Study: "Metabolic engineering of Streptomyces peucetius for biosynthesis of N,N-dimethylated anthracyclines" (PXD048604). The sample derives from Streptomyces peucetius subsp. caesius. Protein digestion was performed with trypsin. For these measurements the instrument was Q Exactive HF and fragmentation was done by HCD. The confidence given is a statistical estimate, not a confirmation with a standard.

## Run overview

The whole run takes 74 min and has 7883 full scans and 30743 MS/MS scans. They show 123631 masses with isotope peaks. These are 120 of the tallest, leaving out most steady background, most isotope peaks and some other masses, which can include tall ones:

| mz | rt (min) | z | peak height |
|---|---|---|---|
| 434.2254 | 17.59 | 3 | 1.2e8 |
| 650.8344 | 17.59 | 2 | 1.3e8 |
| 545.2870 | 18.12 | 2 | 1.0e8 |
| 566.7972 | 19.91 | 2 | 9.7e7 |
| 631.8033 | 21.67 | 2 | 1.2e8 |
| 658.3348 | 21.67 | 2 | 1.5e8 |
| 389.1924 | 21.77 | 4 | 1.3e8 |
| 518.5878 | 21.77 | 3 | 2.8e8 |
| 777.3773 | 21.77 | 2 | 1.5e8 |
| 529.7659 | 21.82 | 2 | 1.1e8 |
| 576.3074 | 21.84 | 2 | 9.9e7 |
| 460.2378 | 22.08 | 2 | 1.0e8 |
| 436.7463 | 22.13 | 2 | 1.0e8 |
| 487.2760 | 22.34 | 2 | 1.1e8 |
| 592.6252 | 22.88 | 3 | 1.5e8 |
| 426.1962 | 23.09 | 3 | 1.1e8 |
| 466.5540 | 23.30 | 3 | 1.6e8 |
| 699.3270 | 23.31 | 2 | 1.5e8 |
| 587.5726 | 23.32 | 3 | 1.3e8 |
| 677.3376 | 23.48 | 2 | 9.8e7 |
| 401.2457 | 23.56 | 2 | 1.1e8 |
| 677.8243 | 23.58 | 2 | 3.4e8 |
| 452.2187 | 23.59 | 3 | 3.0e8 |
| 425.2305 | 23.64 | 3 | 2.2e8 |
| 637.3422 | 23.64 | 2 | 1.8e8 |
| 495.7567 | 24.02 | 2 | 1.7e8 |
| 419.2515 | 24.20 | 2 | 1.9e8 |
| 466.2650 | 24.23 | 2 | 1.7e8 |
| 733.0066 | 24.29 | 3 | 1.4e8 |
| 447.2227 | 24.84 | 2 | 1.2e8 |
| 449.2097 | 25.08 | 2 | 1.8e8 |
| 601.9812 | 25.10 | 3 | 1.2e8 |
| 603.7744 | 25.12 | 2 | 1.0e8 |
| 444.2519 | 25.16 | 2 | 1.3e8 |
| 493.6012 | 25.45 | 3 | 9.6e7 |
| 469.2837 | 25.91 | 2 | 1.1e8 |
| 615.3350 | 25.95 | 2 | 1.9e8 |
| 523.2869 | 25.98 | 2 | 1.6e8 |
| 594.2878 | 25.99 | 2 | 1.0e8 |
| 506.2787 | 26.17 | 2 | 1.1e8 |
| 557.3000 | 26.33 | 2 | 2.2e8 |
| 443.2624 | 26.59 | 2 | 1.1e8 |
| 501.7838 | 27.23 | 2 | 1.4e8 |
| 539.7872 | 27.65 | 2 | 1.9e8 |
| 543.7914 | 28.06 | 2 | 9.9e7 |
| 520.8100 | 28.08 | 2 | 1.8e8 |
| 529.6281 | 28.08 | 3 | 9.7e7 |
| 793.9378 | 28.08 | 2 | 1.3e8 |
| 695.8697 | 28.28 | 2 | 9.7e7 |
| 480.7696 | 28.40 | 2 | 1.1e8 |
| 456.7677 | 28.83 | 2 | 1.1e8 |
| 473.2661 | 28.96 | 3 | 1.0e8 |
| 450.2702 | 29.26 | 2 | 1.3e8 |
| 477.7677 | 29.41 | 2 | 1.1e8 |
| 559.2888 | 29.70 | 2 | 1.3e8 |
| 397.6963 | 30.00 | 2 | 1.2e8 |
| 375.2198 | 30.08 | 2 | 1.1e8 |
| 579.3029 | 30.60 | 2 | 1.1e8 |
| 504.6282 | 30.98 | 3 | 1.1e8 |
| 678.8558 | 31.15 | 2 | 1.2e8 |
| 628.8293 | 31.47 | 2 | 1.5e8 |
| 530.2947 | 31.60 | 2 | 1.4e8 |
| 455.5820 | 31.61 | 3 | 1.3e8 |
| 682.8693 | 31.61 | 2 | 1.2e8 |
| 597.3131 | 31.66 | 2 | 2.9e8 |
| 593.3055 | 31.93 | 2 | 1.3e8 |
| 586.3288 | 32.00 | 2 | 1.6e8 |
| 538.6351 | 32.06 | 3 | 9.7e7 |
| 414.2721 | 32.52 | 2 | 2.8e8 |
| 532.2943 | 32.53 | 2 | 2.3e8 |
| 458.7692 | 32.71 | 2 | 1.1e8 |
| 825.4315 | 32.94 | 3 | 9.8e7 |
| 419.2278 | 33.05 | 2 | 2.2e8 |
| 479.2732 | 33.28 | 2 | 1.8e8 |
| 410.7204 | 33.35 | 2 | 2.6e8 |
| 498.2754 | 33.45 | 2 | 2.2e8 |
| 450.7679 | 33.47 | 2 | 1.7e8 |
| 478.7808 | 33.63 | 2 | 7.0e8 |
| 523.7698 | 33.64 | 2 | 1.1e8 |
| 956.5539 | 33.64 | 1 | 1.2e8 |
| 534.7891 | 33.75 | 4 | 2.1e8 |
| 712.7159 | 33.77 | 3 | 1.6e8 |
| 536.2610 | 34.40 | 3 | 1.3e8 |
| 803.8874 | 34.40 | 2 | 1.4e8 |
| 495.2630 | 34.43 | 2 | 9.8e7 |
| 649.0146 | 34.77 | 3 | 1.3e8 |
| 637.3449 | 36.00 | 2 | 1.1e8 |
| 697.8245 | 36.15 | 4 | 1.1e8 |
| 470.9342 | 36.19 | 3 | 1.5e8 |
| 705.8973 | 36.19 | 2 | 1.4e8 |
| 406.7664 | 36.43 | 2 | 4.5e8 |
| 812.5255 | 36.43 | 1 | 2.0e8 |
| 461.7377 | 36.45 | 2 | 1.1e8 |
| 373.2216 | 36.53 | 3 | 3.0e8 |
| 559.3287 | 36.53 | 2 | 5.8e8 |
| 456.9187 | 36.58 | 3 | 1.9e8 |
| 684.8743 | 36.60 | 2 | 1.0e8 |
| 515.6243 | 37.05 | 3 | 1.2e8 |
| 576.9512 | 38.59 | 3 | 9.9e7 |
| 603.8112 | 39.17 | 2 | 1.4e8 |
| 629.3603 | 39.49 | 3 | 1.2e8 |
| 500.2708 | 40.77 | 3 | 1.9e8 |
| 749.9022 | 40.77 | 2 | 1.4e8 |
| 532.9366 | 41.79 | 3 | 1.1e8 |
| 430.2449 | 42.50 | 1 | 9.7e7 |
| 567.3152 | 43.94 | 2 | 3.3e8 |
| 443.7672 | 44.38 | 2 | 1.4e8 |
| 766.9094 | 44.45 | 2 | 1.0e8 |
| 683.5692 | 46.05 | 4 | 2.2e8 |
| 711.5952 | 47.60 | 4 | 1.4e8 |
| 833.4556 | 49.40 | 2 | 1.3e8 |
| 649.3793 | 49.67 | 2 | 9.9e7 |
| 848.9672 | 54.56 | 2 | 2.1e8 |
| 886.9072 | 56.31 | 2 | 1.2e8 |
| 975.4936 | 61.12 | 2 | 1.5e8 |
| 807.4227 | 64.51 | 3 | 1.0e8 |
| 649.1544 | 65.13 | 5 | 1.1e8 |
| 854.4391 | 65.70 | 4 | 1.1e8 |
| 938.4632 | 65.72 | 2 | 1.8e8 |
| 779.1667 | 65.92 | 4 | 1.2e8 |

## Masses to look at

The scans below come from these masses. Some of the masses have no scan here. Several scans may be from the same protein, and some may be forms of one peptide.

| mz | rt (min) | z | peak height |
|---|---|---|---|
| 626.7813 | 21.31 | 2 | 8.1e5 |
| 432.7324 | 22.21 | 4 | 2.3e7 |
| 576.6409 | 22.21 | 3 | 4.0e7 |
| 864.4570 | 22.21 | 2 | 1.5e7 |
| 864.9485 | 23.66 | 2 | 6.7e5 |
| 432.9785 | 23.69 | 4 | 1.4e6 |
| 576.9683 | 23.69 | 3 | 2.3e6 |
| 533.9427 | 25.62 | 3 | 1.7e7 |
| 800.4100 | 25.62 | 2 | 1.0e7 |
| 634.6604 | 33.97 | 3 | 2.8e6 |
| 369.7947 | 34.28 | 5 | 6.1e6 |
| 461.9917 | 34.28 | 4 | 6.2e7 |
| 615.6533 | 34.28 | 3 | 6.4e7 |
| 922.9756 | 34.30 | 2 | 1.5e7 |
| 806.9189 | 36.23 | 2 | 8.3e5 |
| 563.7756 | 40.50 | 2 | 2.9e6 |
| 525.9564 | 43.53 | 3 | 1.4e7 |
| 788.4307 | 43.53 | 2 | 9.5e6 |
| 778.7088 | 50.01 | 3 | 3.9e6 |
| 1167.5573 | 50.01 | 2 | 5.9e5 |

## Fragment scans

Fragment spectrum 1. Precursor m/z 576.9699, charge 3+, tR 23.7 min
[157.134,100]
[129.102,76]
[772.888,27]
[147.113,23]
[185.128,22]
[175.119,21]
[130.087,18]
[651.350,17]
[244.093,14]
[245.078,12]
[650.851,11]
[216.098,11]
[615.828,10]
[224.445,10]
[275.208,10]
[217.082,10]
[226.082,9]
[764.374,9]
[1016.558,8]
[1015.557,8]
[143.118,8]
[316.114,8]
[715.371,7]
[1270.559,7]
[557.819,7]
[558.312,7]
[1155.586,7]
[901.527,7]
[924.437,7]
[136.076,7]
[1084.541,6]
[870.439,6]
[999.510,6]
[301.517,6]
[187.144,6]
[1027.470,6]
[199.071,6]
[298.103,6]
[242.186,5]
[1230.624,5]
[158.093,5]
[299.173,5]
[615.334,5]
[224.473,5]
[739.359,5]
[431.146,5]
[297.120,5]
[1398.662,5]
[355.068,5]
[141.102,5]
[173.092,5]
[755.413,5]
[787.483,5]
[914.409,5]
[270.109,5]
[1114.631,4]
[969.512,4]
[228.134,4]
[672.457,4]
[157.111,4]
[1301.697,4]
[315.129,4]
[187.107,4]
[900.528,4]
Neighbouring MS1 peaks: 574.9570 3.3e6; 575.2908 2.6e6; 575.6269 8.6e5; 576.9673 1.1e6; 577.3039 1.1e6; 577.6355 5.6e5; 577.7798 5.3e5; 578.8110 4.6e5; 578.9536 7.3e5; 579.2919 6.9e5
Rank 1: ALNEADVDNN[Deamidated]RGALKK - fairly confident
Assignments:
- 129.102: y(1)-H2O
- 130.087: y(1)-NH3
- 147.113: y(1)
- 157.134: a(2)
- 185.128: b(2)
- 216.098: internal NE-CO
- 226.082: internal NE-H2O
- 228.134: internal LN
- 242.186: internal LK
- 244.093: internal NE
- 275.208: y(2)
- 297.120: internal NEA-H2O
- 298.103: internal EAD-H2O
- 299.173: b(3)
- 315.129: internal NEA
- 316.114: internal EAD
- 558.312: y(10)^2+
- 615.828: y(11)^2+
- 651.350: y(12)^2+
- 672.457: y(6)
- 764.374: y(14)-NH3^2+
- 772.888: y(14)^2+
- 787.483: y(7)
- 901.527: y(8)
- 999.510: y(9)-NH3
- 1016.558: y(9)
- 1230.624: y(11)
- 1270.559: b(12)
- 1301.697: y(12)

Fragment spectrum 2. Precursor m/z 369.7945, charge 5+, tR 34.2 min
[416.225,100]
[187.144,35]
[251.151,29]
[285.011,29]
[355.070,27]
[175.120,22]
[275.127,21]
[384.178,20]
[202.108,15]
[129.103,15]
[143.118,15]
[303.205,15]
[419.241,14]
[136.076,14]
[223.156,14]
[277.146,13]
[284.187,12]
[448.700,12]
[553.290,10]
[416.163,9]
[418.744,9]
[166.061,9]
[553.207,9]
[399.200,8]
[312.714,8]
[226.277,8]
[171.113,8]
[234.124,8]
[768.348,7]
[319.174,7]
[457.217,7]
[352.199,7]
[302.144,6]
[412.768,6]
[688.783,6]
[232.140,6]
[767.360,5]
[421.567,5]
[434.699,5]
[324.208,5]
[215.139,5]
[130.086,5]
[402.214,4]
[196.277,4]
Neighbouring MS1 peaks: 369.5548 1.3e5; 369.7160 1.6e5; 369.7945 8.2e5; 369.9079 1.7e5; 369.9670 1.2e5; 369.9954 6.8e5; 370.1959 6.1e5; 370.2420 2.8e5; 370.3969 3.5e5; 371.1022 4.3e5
Rank 1: TLHHYDEIGLLHPSGR - confident
Assignments:
- 136.076: Imm-Y
- 143.118: internal IG-CO
- 171.113: internal IG
- 175.120: y(1)
- 187.144: a(2)
- 215.139: b(2)
- 223.156: internal LH-CO
- 232.140: y(2)
- 251.151: internal LH
- 275.127: internal HH
- 277.146: y(5)^2+
- 302.144: y(3)-NH3
- 319.174: y(3)
- 324.208: a(3)
- 352.199: b(3)
- 384.178: b(6)^2+
- 399.200: y(4)-NH3
- 416.225: y(4)
- 418.744: y(8)^2+
- 448.700: b(7)^2+
- 553.290: y(5)
- 767.360: b(6)

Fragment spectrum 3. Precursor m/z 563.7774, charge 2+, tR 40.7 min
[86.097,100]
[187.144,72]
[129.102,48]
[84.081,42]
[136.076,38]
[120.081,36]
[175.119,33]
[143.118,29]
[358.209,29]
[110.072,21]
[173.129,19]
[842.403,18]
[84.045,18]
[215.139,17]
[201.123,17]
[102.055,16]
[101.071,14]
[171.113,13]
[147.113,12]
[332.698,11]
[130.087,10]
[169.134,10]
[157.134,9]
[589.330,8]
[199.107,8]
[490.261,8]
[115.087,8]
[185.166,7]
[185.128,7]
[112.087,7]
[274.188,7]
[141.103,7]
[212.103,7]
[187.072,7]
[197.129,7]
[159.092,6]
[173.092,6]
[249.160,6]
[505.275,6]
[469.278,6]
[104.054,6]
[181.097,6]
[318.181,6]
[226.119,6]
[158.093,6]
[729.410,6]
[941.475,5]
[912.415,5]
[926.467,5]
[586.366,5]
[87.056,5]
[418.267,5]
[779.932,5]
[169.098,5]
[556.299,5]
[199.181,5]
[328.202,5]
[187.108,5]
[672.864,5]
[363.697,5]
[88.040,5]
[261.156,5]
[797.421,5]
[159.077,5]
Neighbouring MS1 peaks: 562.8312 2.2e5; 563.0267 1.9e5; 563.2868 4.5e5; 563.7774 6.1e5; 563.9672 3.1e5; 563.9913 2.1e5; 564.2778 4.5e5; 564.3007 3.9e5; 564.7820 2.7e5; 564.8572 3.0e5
Rank 1: TLEDYFPNK - confident
Assignments:
- 84.045: Imm-E-H2O
- 84.081: Imm-K-NH3
- 86.097: Imm-L/I
- 87.056: Imm-N
- 88.040: Imm-D
- 102.055: Imm-E
- 120.081: Imm-F
- 129.102: y(1)-H2O
- 130.087: y(1)-NH3
- 136.076: Imm-Y
- 147.113: y(1)
- 187.144: a(2)
- 197.129: b(2)-H2O
- 215.139: b(2)
- 261.156: y(2)
- 358.209: y(3)
- 505.275: y(4)
- 912.415: y(7)

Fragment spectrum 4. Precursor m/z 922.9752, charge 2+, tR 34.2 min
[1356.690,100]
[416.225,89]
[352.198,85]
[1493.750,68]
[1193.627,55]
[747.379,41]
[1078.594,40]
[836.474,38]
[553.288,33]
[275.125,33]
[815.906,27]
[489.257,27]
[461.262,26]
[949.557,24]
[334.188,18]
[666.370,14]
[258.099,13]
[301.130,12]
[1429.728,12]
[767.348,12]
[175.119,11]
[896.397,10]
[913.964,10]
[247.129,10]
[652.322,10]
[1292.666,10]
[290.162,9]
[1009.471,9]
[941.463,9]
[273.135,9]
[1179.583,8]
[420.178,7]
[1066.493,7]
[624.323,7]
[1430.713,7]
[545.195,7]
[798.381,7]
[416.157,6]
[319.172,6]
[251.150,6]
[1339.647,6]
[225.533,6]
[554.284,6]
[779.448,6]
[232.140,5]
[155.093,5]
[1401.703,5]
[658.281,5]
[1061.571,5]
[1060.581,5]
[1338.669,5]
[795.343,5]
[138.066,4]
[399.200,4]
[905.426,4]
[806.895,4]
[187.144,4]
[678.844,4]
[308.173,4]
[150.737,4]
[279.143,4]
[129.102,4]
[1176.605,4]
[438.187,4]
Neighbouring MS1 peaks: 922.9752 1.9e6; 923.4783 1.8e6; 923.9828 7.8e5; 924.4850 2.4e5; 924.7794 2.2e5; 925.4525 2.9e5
Same neutral mass as scan 2, in a different charge state and at about the same time. Recurring here: scan 2's b(3), b(6), y(1), y(2), y(3), y(4) and y(5).
Rank 1: TLHHYDEIGLLHPSGR - confident
Assignments:
- 175.119: y(1)
- 187.144: a(2)
- 232.140: y(2)
- 247.129: internal HH-CO
- 251.150: internal LH
- 273.135: internal HY-CO
- 275.125: internal HH
- 301.130: internal HY
- 319.172: y(3)
- 334.188: b(3)-H2O
- 352.198: b(3)
- 399.200: y(4)-NH3
- 416.157: internal HYD
- 416.225: y(4)
- 438.187: internal HHY
- 461.262: a(4)
- 489.257: b(4)
- 545.195: internal HYDE
- 553.288: y(5)
- 624.323: a(5)
- 652.322: b(5)
- 666.370: y(6)
- 678.844: y(12)^2+
- 747.379: y(13)^2+
- 767.348: b(6)
- 779.448: y(7)
- 806.895: y(14)-H2O^2+
- 815.906: y(14)^2+
- 836.474: y(8)
- 896.397: b(7)
- 913.964: prec-H2O^2+
- 949.557: y(9)
- 1009.471: b(8)
- 1060.581: y(10)-H2O
- 1061.571: y(10)-NH3
- 1066.493: b(9)
- 1078.594: y(10)
- 1176.605: y(11)-NH3
- 1179.583: b(10)
- 1193.627: y(11)
- 1292.666: b(11)
- 1338.669: y(12)-H2O
- 1339.647: y(12)-NH3
- 1356.690: y(12)
- 1429.728: b(12)
- 1493.750: y(13)

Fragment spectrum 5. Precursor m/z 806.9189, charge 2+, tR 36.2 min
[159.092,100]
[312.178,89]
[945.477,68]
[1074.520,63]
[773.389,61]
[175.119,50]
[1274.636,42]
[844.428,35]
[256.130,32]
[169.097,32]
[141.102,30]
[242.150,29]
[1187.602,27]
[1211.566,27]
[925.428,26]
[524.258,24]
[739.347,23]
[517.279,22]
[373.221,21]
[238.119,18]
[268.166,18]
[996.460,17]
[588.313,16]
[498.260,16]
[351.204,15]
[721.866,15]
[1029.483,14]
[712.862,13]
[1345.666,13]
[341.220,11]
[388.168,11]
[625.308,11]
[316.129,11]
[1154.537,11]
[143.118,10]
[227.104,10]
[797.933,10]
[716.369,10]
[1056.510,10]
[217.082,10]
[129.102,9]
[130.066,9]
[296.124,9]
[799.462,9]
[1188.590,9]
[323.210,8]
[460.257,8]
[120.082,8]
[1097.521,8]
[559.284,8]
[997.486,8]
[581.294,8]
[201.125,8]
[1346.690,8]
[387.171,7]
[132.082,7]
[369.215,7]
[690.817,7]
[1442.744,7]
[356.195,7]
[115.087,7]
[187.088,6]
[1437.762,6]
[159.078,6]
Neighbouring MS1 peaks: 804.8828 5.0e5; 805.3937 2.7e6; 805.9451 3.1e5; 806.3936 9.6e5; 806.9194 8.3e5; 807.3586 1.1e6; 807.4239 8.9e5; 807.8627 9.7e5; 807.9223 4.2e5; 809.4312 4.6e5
Rank 1: GLPASLETAGQAGSPTR - confident
Assignments:
- 141.102: internal PA-CO
- 143.118: a(2)
- 159.078: internal AS
- 169.097: internal PA
- 175.119: y(1)
- 201.125: internal SL
- 238.119: internal PAS-H2O
- 256.130: internal PAS
- 268.166: b(3)
- 356.195: y(3)-NH3
- 369.215: internal LPAS
- 373.221: y(3)
- 460.257: y(4)
- 498.260: internal PASLE
- 517.279: y(5)
- 588.313: y(6)
- 712.862: y(15)-H2O^2+
- 716.369: y(7)
- 721.866: y(15)^2+
- 773.389: y(8)
- 844.428: y(9)
- 945.477: y(10)
- 1056.510: y(11)-H2O
- 1074.520: y(11)
- 1187.602: y(12)
- 1274.636: y(13)
- 1345.666: y(14)

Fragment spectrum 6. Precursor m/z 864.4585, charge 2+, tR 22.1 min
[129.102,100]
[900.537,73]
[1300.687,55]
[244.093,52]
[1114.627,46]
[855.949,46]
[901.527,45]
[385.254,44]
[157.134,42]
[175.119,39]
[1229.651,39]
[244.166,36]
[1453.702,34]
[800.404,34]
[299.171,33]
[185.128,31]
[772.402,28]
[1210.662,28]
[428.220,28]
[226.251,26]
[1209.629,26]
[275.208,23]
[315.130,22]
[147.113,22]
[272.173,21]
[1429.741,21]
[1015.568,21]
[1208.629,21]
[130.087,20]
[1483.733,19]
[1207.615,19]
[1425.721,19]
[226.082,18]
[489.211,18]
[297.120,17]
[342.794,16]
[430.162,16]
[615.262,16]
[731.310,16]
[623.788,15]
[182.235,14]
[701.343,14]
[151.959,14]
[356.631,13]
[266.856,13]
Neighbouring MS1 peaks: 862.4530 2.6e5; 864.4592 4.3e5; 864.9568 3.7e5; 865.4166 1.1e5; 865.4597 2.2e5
Relative to scan 1, this peptide measures about 0.99 Da lighter. Shared peaks include scan 1's b(2), b(3), y(1) and y(2). Shifted by that mass, divided by the ion's charge: that scan's y(8) to 900.537, y(9) to 1015.568, y(11) to 1229.651, y(12) to 1300.687, y(14)^2+ to 772.402.
Rank 1: ALNEADVDNNRGALKK - confident
Assignments:
- 129.102: y(1)-H2O
- 130.087: y(1)-NH3
- 147.113: y(1)
- 157.134: a(2)
- 185.128: b(2)
- 226.082: internal NE-H2O
- 244.093: internal NE
- 275.208: y(2)
- 297.120: internal NEA-H2O
- 299.171: b(3)
- 315.130: internal NEA
- 428.220: b(4)
- 772.402: y(14)^2+
- 855.949: prec-NH3^2+
- 900.537: y(8)
- 1015.568: y(9)
- 1114.627: y(10)
- 1229.651: y(11)
- 1300.687: y(12)
- 1429.741: y(13)
- 1453.702: b(14)

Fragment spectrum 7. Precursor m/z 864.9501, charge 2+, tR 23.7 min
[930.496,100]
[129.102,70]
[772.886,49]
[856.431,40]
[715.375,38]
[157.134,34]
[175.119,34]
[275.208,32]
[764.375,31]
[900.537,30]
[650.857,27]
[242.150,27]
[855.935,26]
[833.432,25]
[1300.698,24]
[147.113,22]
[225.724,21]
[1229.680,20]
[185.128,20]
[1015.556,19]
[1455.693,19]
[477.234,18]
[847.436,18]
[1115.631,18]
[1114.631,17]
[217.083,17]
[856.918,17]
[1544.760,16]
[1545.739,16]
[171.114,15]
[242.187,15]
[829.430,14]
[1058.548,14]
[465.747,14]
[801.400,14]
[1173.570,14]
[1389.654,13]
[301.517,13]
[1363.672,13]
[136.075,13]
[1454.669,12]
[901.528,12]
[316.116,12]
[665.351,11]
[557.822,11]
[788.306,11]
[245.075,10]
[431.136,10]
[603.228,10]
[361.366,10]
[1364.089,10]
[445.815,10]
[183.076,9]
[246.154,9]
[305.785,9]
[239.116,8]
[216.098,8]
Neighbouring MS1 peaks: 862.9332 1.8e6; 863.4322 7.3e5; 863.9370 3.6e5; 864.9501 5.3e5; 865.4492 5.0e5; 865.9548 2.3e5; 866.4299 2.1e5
Same neutral mass as scan 1, at another charge and at about the same time. A modification may sit on another residue here, which would move the fragments between the two sites. Shared peaks include that scan's b(2), y(1), y(2) and y(14)^2+.
Rank 1: ALN[Deamidated]EADVDNNRGALKK - confident
Assignments:
- 129.102: y(1)-H2O
- 147.113: y(1)
- 157.134: a(2)
- 185.128: b(2)
- 217.083: internal N[Deamidated]E-CO
- 242.150: internal GAL
- 242.187: internal LK
- 245.075: internal N[Deamidated]E
- 275.208: y(2)
- 316.116: internal N[Deamidated]EA
- 557.822: y(10)^2+
- 650.857: y(12)^2+
- 715.375: y(13)^2+
- 764.375: y(14)-NH3^2+
- 772.886: y(14)^2+
- 829.430: y(15)^2+
- 855.935: prec-H2O^2+
- 856.431: prec-NH3^2+
- 900.537: y(8)
- 1015.556: y(9)
- 1114.631: y(10)
- 1115.631: y(10) isotope
- 1229.680: y(11)
- 1300.698: y(12)
- 1454.669: b(14)
- 1544.760: y(14)

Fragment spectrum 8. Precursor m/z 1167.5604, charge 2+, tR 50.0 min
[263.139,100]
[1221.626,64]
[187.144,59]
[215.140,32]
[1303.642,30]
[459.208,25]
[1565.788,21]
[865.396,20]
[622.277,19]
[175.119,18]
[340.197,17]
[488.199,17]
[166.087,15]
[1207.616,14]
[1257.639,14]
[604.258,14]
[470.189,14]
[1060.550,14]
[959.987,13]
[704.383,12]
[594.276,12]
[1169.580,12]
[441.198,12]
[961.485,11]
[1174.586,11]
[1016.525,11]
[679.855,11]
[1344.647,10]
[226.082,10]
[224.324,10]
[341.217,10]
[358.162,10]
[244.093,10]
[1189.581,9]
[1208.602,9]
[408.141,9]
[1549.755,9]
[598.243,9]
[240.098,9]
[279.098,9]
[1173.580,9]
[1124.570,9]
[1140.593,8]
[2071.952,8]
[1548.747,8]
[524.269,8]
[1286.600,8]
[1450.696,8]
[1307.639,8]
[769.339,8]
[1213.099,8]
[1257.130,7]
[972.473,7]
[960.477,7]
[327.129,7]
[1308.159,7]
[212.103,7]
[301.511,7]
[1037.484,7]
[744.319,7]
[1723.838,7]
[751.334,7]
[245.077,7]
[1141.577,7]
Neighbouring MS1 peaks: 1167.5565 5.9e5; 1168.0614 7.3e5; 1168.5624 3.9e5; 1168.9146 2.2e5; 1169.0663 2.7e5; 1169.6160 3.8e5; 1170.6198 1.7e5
Rank 1: TLEDYFPNKVHQQEVNEPF - confident
Assignments:
- 166.087: y(1)
- 187.144: a(2)
- 212.103: internal PN
- 215.140: b(2)
- 226.082: internal NE-H2O
- 244.093: internal NE
- 245.077: internal ED
- 263.139: y(2)
- 279.098: internal DY
- 340.197: internal PNK
- 358.162: internal LED
- 408.141: internal EDY
- 441.198: b(4)-H2O
- 459.208: b(4)
- 594.276: a(5)
- 604.258: b(5)-H2O
- 622.277: b(5)
- 704.383: internal PNKVHQ
- 751.334: b(6)-H2O
- 769.339: b(6)
- 865.396: b(14)^2+
- 1189.581: b(10)-H2O
- 1207.616: b(10)
- 1344.647: b(11)
- 1450.696: y(12)-H2O
- 1548.747: y(13)-NH3
- 1549.755: y(13)-NH3 isotope
- 1565.788: y(13)
- 2071.952: b(17)

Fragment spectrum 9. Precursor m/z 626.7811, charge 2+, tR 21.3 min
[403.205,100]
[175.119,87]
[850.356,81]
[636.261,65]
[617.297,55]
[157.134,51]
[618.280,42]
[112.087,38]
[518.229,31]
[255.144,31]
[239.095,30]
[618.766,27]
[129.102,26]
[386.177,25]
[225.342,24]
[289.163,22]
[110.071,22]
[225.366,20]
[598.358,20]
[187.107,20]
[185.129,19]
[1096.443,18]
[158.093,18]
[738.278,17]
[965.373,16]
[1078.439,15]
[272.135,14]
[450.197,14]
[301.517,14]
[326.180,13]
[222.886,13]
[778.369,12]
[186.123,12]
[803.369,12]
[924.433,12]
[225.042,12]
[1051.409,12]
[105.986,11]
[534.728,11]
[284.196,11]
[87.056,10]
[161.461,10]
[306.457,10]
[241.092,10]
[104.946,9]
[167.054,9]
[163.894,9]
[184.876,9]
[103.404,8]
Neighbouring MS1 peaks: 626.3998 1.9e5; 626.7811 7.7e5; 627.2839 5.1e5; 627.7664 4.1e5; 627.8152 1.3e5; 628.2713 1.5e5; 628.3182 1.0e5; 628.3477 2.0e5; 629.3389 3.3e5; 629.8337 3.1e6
Rank 1: ALNEADVDNNR, carrying a sodium ion in place of a proton (+21.982 Da) at an undetermined site - fairly confident
Assignments:
- 87.056: Imm-N
- 112.087: Imm-R-NH3
- 157.134: a(2)
- 158.093: y(1)-NH3
- 175.119: y(1)
- 185.129: b(2)
- 272.135: y(2)-NH3
- 289.163: y(2)
- 386.177: y(3)-NH3
- 403.205: y(3)
- 450.197: b(4)
- 518.229: y(4)
- 617.297: y(5)
- 636.261: b(6)
- 803.369: y(7)
- 850.356: b(8)
- 1051.409: y(9)-NH3
- 1078.439: b(10)

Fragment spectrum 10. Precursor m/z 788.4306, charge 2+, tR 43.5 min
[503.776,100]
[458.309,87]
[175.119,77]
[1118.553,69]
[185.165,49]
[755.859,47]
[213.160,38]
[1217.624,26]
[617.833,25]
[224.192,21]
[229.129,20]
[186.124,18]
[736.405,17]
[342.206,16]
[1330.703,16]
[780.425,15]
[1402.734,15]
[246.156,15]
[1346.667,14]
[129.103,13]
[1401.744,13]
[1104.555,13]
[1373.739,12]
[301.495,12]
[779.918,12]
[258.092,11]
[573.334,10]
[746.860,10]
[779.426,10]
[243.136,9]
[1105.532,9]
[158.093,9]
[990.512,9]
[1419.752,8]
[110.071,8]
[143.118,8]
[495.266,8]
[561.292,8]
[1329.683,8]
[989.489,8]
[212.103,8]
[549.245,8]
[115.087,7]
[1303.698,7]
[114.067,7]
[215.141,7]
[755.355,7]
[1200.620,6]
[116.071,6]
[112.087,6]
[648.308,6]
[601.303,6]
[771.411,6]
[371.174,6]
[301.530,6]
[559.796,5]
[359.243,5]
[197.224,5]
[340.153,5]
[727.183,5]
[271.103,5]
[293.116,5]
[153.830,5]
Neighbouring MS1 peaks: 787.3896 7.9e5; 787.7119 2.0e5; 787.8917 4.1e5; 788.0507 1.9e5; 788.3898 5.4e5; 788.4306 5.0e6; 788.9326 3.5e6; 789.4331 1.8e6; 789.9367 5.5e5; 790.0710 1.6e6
Rank 1: VLELDNRYDVIAR - confident
Assignments:
- 112.087: Imm-R-NH3
- 158.093: y(1)-NH3
- 175.119: y(1)
- 185.165: a(2)
- 213.160: b(2)
- 215.141: internal LE-CO
- 229.129: y(2)-NH3
- 243.136: internal LE
- 246.156: y(2)
- 342.206: b(3)
- 359.243: y(3)
- 458.309: y(4)
- 495.266: y(8)-NH3^2+
- 503.776: y(8)^2+
- 549.245: internal DNRY
- 561.292: y(9)^2+
- 573.334: y(5)
- 617.833: y(10)^2+
- 736.405: y(6)
- 779.426: prec-H2O^2+
- 779.918: prec-NH3^2+
- 780.425: prec-NH3^2+ isotope
- 1104.555: y(9)-NH3
- 1118.553: b(9)
- 1217.624: b(10)
- 1330.703: b(11)
- 1346.667: y(11)-NH3
- 1373.739: a(12)
- 1401.744: b(12)

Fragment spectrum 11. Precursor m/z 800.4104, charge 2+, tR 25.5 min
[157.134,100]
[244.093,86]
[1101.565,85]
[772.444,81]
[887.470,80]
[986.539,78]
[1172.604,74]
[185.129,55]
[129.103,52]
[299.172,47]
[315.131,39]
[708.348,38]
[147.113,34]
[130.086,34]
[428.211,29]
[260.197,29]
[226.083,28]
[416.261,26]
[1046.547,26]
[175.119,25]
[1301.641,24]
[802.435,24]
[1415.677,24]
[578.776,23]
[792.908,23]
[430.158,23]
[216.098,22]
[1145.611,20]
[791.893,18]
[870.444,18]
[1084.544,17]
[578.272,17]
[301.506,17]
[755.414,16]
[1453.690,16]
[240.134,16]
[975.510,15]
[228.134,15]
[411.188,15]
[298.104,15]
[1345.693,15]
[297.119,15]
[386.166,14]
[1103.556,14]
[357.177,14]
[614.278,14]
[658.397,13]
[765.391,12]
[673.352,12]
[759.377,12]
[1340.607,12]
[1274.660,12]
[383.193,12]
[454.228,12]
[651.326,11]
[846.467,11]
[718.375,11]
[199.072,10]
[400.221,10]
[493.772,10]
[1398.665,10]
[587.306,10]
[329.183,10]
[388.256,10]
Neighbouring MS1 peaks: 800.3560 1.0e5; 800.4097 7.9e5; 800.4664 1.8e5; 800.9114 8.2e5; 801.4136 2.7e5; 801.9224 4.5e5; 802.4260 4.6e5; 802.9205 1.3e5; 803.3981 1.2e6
Against scan 6, this peptide measures about 128.10 Da lighter. Shared peaks include that scan's b(2), b(3), b(4) and y(1). Moved by the same mass: scan 6's y(8) to 772.444 (y(7) here), y(9) to 887.470 (y(8) here), y(10) to 986.539 (y(9) here), y(11) to 1101.565 (y(10) here), y(12) to 1172.604 (y(11) here).
Rank 1: ALNEADVDNNRGALK - confident
Assignments:
- 129.103: y(1)-H2O
- 130.086: y(1)-NH3
- 147.113: y(1)
- 157.134: a(2)
- 185.129: b(2)
- 216.098: internal NE-CO
- 226.083: internal NE-H2O
- 228.134: internal LN
- 244.093: internal NE
- 260.197: y(2)
- 297.119: internal NEA-H2O
- 299.172: b(3)
- 315.131: internal NEA
- 357.177: internal LNE
- 388.256: y(4)
- 400.221: a(4)
- 411.188: b(4)-NH3
- 428.211: b(4)
- 430.158: internal NEAD
- 493.772: y(9)^2+
- 614.278: b(6)
- 651.326: y(12)^2+
- 658.397: y(6)
- 708.348: y(13)^2+
- 755.414: y(7)-NH3
- 772.444: y(7)
- 791.893: prec-NH3^2+
- 870.444: y(8)-NH3
- 887.470: y(8)
- 986.539: y(9)
- 1084.544: y(10)-NH3
- 1101.565: y(10)
- 1172.604: y(11)
- 1301.641: y(12)
- 1398.665: y(13)-NH3
- 1415.677: y(13)

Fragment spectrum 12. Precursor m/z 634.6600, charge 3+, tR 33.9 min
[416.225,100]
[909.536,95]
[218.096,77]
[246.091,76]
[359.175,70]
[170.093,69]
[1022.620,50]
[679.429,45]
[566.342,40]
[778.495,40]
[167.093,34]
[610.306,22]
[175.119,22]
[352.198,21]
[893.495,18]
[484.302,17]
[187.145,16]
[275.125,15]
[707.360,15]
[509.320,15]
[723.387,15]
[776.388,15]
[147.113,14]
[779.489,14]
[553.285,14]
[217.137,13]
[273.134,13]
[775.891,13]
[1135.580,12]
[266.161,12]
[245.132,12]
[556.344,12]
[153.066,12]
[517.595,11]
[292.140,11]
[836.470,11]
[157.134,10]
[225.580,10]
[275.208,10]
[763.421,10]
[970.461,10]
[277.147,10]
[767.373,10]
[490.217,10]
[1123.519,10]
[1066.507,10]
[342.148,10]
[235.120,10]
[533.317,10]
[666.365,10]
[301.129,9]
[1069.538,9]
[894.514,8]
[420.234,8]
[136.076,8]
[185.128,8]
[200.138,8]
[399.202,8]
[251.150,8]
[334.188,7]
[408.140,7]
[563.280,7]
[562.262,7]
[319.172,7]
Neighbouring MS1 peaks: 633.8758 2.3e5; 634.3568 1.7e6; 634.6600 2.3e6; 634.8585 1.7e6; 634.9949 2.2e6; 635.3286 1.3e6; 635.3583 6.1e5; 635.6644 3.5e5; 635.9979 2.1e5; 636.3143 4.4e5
Rank 1: none found

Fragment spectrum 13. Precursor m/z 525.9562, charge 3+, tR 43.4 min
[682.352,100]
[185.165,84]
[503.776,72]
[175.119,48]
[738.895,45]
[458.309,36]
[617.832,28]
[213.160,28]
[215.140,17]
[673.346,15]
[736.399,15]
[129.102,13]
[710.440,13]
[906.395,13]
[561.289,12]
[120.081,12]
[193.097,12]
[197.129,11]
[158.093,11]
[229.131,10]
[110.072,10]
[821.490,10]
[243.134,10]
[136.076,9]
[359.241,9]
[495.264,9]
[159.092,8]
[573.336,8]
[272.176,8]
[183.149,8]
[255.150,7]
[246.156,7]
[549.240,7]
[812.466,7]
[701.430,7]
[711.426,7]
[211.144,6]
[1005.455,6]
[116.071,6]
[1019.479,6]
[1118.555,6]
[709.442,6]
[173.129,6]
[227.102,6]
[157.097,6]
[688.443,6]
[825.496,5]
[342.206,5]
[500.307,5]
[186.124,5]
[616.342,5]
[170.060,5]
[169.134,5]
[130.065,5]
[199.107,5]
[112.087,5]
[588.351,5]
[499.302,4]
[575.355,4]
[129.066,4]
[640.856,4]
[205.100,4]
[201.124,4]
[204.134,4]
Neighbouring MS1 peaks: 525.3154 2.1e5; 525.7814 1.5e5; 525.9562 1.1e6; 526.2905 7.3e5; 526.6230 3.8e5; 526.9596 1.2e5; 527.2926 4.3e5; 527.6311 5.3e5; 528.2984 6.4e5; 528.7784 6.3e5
Same neutral mass as scan 10, at another charge and at about the same time. Recurring here: scan 10's y(2), y(3), y(4), y(5), y(6), y(8)^2+, y(9)^2+ and y(10)^2+.
Rank 1: VLELDNRYDVIAR - confident
Assignments:
- 112.087: Imm-R-NH3
- 136.076: Imm-Y
- 158.093: y(1)-NH3
- 175.119: y(1)
- 185.165: a(2)
- 213.160: b(2)
- 215.140: internal LE-CO
- 229.131: y(2)-NH3
- 243.134: internal LE
- 246.156: y(2)
- 342.206: b(3)
- 359.241: y(3)
- 458.309: y(4)
- 495.264: y(8)-NH3^2+
- 503.776: y(8)^2+
- 549.240: internal DNRY
- 561.289: y(9)^2+
- 573.336: y(5)
- 617.832: y(10)^2+
- 673.346: y(11)-H2O^2+
- 682.352: y(11)^2+
- 736.399: y(6)
- 738.895: y(12)^2+
- 1118.555: b(9)

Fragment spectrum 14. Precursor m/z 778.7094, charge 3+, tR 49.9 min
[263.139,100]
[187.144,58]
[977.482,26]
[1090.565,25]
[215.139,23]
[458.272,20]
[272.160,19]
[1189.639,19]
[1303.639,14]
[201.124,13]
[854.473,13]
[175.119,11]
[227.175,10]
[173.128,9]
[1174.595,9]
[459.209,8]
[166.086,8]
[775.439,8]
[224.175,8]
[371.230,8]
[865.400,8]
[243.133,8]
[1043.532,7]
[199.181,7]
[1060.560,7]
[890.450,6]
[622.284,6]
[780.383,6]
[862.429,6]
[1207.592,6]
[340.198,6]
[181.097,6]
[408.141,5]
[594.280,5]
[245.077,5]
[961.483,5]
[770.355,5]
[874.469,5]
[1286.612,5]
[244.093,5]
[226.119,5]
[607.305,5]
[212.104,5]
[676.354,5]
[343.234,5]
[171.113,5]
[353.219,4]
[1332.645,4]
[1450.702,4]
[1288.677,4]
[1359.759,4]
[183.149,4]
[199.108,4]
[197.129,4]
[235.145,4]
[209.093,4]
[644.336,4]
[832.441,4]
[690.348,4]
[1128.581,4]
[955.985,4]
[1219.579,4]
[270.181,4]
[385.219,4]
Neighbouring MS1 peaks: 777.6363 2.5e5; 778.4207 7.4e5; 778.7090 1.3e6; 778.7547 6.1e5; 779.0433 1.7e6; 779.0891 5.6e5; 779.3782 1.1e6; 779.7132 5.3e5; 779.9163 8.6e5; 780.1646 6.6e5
The same neutral mass as scan 8, in a different charge state and at about the same time. Shared peaks include that scan's b(2), b(4), b(10), y(1) and y(2).
Rank 1: TLEDYFPNKVHQQEVNEPF - fairly confident
Assignments:
- 166.086: y(1)
- 187.144: a(2)
- 197.129: b(2)-H2O
- 215.139: b(2)
- 263.139: y(2)
- 340.198: internal PNK
- 408.141: internal EDY
- 459.209: b(4)
- 1207.592: b(10)
- 1450.702: y(12)-H2O

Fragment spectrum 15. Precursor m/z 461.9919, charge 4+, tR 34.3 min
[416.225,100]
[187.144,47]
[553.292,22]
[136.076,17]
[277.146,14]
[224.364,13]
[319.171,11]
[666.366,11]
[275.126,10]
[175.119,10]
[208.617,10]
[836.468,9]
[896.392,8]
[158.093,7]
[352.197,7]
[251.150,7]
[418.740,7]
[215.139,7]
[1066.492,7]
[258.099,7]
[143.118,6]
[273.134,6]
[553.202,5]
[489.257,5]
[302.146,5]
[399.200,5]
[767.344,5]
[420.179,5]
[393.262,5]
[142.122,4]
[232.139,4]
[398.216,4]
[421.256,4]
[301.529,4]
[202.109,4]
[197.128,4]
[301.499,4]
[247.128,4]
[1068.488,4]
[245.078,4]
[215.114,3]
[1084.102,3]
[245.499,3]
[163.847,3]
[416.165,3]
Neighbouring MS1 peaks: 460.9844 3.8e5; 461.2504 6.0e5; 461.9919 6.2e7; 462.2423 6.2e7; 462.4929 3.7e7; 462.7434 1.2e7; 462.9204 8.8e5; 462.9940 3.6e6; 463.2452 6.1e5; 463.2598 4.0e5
Same neutral mass as scan 2, at another charge and at about the same time. The peaks in common include scan 2's b(6), y(1), y(2), y(3), y(4), y(5), y(5)^2+ and y(8)^2+.
Rank 1: TLHHYDEIGLLHPSGR - confident
Assignments:
- 136.076: Imm-Y
- 158.093: y(1)-NH3
- 175.119: y(1)
- 187.144: a(2)
- 197.128: b(2)-H2O
- 208.617: y(4)^2+
- 215.114: y(2)-NH3
- 215.139: b(2)
- 232.139: y(2)
- 245.078: internal DE
- 247.128: internal HH-CO
- 251.150: internal LH
- 275.126: internal HH
- 277.146: y(5)^2+
- 302.146: y(3)-NH3
- 319.171: y(3)
- 352.197: b(3)
- 398.216: y(4)-H2O
- 399.200: y(4)-NH3
- 416.225: y(4)
- 418.740: y(8)^2+
- 421.256: internal GLLH
- 489.257: b(4)
- 553.292: y(5)
- 666.366: y(6)
- 767.344: b(6)
- 836.468: y(8)
- 896.392: b(7)
- 1066.492: b(9)

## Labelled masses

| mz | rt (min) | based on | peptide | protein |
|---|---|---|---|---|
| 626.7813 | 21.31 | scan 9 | ALNEADVDNNR with a sodium ion in place of a proton (+21.982 Da); the site is not settled | rpsI |
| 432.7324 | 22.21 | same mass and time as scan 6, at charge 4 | ALNEADVDNNRGALKK | rpsI |
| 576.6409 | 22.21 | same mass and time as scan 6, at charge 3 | ALNEADVDNNRGALKK | rpsI |
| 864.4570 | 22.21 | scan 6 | ALNEADVDNNRGALKK | rpsI |
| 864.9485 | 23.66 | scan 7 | ALN[Deamidated]EADVDNNRGALKK | rpsI |
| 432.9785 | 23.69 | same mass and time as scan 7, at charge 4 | ALN[Deamidated]EADVDNNRGALKK | rpsI |
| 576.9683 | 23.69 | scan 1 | ALNEADVDNN[Deamidated]RGALKK | rpsI |
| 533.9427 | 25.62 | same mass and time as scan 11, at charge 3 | ALNEADVDNNRGALK | rpsI |
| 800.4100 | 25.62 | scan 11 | ALNEADVDNNRGALK | rpsI |
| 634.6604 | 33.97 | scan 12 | unknown | - |
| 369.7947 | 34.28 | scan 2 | TLHHYDEIGLLHPSGR | - |
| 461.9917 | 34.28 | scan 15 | TLHHYDEIGLLHPSGR | - |
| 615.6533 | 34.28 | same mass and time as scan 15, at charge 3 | TLHHYDEIGLLHPSGR | - |
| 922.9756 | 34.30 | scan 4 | TLHHYDEIGLLHPSGR | - |
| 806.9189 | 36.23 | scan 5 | GLPASLETAGQAGSPTR | - |
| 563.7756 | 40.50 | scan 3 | TLEDYFPNK | rpsI |
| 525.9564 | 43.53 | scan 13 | VLELDNRYDVIAR | rpsI |
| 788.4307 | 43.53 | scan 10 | VLELDNRYDVIAR | rpsI |
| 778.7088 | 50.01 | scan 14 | TLEDYFPNKVHQQEVNEPF | rpsI |
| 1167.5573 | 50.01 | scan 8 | TLEDYFPNKVHQQEVNEPF | rpsI |

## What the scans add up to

- Scans 1, 3, 6, 7, 8, 9, 10, 11, 13 and 14: 6 peptides of Small ribosomal subunit protein uS9 (rpsI, A0ABY6IA84). These scans cover residues 73-91, 93-105 and 125-140 of its 170 residues.